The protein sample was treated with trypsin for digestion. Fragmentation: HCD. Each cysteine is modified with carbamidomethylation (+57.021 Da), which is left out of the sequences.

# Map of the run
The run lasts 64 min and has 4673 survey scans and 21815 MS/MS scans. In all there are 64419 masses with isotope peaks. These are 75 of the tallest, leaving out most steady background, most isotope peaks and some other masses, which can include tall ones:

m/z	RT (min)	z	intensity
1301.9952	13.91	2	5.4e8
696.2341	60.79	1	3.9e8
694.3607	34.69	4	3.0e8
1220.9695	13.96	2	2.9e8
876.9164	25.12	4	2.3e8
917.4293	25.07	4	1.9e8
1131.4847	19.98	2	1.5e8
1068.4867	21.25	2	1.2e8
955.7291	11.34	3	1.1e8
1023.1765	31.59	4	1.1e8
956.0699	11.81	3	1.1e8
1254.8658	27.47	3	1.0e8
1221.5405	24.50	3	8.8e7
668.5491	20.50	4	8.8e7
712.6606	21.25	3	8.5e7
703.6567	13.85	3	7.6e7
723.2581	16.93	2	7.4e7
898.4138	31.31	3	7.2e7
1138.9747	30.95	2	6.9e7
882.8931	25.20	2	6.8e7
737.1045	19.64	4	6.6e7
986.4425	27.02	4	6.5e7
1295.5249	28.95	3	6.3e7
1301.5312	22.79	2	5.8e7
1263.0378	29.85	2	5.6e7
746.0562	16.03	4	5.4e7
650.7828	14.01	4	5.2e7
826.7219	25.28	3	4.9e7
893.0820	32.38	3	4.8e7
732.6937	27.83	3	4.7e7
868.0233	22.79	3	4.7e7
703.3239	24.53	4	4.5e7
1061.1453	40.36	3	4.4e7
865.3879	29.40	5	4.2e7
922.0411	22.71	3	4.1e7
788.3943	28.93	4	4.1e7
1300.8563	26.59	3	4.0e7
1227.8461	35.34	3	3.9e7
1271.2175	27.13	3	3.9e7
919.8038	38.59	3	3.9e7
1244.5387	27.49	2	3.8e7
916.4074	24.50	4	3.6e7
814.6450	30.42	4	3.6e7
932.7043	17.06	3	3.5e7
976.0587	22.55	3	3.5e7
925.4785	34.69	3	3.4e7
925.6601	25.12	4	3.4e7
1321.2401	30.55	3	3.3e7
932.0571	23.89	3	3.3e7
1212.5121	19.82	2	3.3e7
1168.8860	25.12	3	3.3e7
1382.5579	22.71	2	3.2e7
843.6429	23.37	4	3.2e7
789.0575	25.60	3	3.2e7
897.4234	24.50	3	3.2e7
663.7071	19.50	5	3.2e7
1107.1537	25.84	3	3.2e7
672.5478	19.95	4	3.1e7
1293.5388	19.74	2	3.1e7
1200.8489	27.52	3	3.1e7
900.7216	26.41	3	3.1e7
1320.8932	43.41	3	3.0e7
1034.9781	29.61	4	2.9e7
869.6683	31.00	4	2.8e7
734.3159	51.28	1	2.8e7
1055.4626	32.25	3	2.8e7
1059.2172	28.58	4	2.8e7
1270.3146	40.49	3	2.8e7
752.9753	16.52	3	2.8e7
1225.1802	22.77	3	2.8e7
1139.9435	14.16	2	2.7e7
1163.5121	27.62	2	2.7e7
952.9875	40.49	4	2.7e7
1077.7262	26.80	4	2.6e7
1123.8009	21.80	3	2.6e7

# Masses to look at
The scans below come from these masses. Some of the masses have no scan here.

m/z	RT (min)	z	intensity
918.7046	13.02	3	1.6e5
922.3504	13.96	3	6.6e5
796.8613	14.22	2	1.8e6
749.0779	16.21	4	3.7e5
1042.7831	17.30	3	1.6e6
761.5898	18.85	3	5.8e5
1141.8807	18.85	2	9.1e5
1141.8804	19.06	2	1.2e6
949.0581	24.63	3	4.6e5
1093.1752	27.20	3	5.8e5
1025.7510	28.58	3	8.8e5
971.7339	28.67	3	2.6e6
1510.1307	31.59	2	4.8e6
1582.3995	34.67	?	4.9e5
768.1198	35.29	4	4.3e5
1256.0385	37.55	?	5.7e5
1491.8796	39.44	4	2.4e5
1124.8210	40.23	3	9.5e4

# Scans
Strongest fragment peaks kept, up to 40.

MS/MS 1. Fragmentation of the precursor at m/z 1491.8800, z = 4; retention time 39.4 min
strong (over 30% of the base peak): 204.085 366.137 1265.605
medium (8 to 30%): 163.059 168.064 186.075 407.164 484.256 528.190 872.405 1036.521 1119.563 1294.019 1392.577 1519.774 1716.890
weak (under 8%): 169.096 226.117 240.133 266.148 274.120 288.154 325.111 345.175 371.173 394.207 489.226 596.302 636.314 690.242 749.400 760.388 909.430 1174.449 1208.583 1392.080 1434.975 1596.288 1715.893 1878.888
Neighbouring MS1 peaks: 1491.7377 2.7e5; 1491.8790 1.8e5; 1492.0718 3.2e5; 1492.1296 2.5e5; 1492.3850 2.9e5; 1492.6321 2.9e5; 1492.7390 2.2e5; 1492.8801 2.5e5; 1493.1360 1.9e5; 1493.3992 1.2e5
Peptide call: unassigned

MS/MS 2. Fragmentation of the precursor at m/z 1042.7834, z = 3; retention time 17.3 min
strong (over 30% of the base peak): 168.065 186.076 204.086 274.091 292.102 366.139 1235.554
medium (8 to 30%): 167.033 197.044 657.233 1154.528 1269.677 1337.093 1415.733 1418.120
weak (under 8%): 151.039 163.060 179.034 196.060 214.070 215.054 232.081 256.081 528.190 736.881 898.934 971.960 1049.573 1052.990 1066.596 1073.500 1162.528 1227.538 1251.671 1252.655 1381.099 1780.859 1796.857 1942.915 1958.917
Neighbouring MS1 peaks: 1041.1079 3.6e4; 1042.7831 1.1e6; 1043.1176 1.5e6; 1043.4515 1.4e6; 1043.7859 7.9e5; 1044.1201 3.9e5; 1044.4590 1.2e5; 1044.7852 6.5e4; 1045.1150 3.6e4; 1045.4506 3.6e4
Peptide call: no peptide assigned

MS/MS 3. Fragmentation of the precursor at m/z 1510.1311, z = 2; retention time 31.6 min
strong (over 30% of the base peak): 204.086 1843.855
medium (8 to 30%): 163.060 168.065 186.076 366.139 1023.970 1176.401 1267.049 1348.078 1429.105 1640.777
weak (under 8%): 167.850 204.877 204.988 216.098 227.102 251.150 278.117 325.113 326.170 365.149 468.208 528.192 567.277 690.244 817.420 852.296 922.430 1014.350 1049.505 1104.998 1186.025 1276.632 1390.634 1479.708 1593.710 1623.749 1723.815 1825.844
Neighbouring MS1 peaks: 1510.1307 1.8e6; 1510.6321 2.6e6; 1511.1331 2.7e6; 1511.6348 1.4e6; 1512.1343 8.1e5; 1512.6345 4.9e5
Peptide call: [Gln->pyro-Glu]-QSVVECIEVHDSEDECSDETYGVPPR
How sure: 60%
Assignments: no ion series assigned

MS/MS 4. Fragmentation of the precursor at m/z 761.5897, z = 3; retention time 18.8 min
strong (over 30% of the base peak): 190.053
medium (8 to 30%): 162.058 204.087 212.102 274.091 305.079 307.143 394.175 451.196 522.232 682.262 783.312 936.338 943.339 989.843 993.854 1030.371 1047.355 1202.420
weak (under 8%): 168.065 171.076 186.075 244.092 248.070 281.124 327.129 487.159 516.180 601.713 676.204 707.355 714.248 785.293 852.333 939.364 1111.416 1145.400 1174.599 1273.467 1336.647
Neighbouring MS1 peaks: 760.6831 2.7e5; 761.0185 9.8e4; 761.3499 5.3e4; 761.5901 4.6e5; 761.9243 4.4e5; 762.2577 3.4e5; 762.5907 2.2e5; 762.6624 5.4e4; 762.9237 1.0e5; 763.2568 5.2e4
Peptide call: [Acetyl]-M[Oxidation]DPNCSCATDGSCSCAGSCK
How sure: 90%
Assignments: 190.053 = b1, 451.196 = y4, 305.079 = b2, 307.143 = y2, 1047.355 = y19 2+, 522.232 = y5, 682.262 = y6, 212.102 = PN internal, 989.843 = y18 2+, 394.175 = y3, 162.058 = a1, 327.129 = DPN internal, 676.204 = b5, 516.180 = b4, 248.070 = CS internal, 487.159 = DPNC internal

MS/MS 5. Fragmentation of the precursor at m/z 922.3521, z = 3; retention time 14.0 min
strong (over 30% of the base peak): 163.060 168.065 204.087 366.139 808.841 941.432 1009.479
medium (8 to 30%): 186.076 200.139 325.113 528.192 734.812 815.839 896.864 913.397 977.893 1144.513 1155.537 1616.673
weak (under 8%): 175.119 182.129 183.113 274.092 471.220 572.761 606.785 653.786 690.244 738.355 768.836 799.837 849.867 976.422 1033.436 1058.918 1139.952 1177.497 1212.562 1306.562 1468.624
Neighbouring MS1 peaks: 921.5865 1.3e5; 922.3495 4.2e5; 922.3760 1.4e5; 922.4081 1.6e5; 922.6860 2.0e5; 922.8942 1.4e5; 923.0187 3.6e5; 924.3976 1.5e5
Peptide call: no peptide assigned

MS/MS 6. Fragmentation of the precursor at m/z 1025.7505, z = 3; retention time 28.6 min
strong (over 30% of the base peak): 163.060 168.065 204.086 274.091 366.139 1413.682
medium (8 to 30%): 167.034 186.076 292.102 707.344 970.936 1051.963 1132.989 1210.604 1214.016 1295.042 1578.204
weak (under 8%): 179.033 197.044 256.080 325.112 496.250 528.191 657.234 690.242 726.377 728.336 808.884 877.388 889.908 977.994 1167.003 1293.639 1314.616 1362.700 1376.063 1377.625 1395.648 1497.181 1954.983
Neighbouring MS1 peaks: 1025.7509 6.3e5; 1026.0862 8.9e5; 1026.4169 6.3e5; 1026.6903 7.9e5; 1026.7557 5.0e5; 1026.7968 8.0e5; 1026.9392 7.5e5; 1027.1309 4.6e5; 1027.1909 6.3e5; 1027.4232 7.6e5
Peptide call: unidentified

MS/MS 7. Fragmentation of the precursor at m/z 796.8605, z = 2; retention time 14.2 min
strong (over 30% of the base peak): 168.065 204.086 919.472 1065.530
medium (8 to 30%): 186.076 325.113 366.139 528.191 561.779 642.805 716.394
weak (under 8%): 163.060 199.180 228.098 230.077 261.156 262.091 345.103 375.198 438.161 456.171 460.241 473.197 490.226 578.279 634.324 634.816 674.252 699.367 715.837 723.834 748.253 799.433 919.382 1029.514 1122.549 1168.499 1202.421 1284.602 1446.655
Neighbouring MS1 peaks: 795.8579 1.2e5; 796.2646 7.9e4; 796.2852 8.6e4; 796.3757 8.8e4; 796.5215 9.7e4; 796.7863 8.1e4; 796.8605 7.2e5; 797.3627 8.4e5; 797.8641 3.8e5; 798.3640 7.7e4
Peptide call: not identified

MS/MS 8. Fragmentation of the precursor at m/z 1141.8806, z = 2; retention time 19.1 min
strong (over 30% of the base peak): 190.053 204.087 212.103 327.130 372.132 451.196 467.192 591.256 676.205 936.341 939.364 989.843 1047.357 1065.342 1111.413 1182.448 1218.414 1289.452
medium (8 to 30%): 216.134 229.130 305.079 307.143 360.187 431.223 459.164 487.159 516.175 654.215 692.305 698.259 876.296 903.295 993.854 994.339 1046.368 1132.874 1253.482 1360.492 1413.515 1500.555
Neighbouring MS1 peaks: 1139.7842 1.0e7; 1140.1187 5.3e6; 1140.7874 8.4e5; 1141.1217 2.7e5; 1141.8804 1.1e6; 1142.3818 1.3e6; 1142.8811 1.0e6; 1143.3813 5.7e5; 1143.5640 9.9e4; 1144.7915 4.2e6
Same neutral mass as scan 4, at another charge and at about the same time. Shared peaks include scan 4's b1, b2, b4, b5, y2, y4, y18 2+ and y19 2+.
Peptide call: [Acetyl]-M[Oxidation]DPNCSCATDGSCSCAGSCK
How sure: 90%
Assignments: 1047.357 = y19 2+, 676.205 = b5, 989.843 = y18 2+, 190.053 = b1, 327.130 = DPN internal, 1289.452 = y12, 372.132 = PNC internal, 451.196 = y4, 516.175 = b4, 307.143 = y2, 1132.874 = precursor-H2O 2+, 1360.492 = y13, 487.159 = DPNC internal, 459.164 = PNCS internal, 305.079 = b2

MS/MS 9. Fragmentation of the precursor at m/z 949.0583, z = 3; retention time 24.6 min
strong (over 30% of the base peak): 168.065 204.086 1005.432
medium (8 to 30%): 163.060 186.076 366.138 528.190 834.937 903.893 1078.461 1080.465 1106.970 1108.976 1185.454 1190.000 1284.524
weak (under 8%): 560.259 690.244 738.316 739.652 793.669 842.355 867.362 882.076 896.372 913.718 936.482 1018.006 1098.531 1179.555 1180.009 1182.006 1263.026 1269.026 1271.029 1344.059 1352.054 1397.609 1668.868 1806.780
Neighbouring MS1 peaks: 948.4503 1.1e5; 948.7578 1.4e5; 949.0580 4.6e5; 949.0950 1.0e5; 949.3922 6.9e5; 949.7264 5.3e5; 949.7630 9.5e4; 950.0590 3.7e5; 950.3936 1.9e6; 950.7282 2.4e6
Peptide call: DFSPQDSFDDDELDAAVADPDEFER
How sure: 45%
Assignments: 1078.461 = y19 2+, 903.893 = y16 2+, 1806.780 = y16

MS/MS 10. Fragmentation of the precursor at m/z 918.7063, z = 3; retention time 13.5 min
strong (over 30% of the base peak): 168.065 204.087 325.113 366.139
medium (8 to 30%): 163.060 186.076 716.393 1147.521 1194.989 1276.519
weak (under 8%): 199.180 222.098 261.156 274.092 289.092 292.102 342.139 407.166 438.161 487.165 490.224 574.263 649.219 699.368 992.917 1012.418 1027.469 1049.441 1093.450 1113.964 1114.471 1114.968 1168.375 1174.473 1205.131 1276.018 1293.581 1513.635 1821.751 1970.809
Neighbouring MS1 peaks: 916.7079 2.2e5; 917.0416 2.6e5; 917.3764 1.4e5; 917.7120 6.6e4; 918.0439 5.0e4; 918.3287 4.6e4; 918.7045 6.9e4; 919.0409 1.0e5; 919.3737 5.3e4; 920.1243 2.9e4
Peptide call: M[Oxidation]TTGYCIDCDFEENHLCGFVNR
How sure: 60%
Assignments: 1174.473 = y18 2+, 407.166 = b4

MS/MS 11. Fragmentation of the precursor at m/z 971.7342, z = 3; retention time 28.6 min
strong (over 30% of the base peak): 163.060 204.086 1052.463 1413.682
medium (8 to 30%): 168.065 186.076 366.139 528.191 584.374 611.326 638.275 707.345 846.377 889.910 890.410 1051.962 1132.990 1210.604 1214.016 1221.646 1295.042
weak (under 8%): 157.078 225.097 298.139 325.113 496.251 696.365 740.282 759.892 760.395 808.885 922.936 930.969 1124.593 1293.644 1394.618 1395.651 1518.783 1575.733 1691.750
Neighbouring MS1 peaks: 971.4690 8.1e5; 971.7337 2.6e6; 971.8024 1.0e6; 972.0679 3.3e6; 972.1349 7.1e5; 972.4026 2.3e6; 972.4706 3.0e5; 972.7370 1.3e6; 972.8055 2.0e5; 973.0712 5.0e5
Peptide call: no peptide assigned

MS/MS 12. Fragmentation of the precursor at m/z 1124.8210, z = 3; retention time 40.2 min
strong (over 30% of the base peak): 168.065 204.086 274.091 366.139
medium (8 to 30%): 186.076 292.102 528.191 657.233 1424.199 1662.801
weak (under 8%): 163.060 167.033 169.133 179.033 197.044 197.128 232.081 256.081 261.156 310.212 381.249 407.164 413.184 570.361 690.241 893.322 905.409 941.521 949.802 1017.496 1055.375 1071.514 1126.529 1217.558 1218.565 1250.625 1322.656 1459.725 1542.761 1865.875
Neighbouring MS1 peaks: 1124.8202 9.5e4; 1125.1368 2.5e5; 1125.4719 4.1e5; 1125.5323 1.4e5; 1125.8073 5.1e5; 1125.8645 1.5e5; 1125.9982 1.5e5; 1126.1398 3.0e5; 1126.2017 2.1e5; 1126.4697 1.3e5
Peptide call: no confident match

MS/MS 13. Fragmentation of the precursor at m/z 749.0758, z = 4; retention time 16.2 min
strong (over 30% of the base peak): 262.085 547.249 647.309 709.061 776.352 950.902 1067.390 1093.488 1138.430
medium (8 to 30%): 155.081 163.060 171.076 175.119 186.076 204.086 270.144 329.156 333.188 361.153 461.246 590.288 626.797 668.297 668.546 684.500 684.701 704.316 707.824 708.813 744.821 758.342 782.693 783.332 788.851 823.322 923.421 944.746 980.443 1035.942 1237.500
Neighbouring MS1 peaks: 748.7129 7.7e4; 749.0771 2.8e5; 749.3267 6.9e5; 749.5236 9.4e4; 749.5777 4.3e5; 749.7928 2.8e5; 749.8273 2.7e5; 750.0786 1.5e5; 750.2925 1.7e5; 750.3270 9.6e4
Peptide call: [Acetyl]-M[Oxidation]TSVSREMRFDMGSNTQNSNEEASAR
How sure: 25%
Competing matches: [Acetyl]-MTSVSREM[Oxidation]RFDMGSNTQNSNEEASAR, 15%; [Acetyl]-MTSVSREMRFDM[Oxidation]GSNTQNSNEEASAR, 15%
The doubt is over which residue is modified.
Assignments for the first candidate: 776.352 = y7, 333.188 = y3, 758.342 = y7-H2O, 744.821 = precursor-NH3 4+, 175.119 = y1, 704.316 = y13 2+
Further peaks fit a co-eluting peptide: TCVADESAENCDK (2+, m/z 749.79): 262.085 = b2, 361.153 = b3, 823.322 = y7, 1067.390 = y9, 1138.430 = y10, 1237.500 = y11

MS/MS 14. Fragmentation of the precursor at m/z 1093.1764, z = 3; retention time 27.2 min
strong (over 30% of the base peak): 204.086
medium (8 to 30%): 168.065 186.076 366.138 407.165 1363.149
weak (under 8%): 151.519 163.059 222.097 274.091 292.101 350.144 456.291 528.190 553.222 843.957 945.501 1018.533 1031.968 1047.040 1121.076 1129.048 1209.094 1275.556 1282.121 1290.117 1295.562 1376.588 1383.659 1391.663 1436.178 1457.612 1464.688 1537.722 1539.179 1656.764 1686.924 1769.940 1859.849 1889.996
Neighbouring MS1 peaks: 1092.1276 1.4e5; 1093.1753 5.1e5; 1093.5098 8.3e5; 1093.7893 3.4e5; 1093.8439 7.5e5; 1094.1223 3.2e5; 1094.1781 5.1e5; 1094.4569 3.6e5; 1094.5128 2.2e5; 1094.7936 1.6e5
Peptide call: HDPGAPACPSRGCAAAALWATTYGTAGLPPEPG
How sure: 60%
Assignments: 204.086 = b4 2+, 407.165 = b4, 1436.178 = y29 2+, 1464.688 = y30 2+, 350.144 = b3

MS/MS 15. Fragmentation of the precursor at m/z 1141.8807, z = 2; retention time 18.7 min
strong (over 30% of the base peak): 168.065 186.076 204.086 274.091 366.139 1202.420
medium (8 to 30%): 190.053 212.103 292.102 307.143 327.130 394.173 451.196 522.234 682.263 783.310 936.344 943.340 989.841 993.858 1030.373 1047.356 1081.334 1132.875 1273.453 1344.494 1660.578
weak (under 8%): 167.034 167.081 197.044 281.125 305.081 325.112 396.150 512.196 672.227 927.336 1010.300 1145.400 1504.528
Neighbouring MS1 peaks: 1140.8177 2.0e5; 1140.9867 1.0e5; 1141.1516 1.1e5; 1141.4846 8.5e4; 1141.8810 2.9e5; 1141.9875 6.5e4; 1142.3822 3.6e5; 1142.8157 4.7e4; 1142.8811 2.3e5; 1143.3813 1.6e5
Same precursor as scan 8 and at about the same time. The peaks in common include scan 8's b1, b2, y2, y4, y18 2+ and y19 2+.
Peptide call: [Acetyl]-M[Oxidation]DPNCSCATDGSCSCAGSCK
How sure: 90%
Assignments: 451.196 = y4, 1047.356 = y19 2+, 989.841 = y18 2+, 522.234 = y5, 682.263 = y6, 307.143 = y2, 327.130 = DPN internal, 190.053 = b1, 1132.875 = precursor-H2O 2+, 394.173 = y3, 305.081 = b2

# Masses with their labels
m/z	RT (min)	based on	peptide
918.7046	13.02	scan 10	M[Oxidation]TTGYCIDCDFEENHLCGFVNR (uncertain)
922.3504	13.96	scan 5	unknown
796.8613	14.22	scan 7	unknown
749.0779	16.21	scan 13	[Acetyl]-M[Oxidation]TSVSREMRFDMGSNTQNSNEEASAR (only a guess)
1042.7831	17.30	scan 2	unknown
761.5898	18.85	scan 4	[Acetyl]-M[Oxidation]DPNCSCATDGSCSCAGSCK
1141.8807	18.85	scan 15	[Acetyl]-M[Oxidation]DPNCSCATDGSCSCAGSCK
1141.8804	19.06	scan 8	[Acetyl]-M[Oxidation]DPNCSCATDGSCSCAGSCK
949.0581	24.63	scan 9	DFSPQDSFDDDELDAAVADPDEFER (only a guess)
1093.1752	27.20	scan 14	HDPGAPACPSRGCAAAALWATTYGTAGLPPEPG (uncertain)
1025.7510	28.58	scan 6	unknown
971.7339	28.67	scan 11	unknown
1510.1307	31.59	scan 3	[Gln->pyro-Glu]-QSVVECIEVHDSEDECSDETYGVPPR (uncertain)
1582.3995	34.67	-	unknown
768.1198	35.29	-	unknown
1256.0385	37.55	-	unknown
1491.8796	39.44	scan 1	unknown
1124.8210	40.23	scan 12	unknown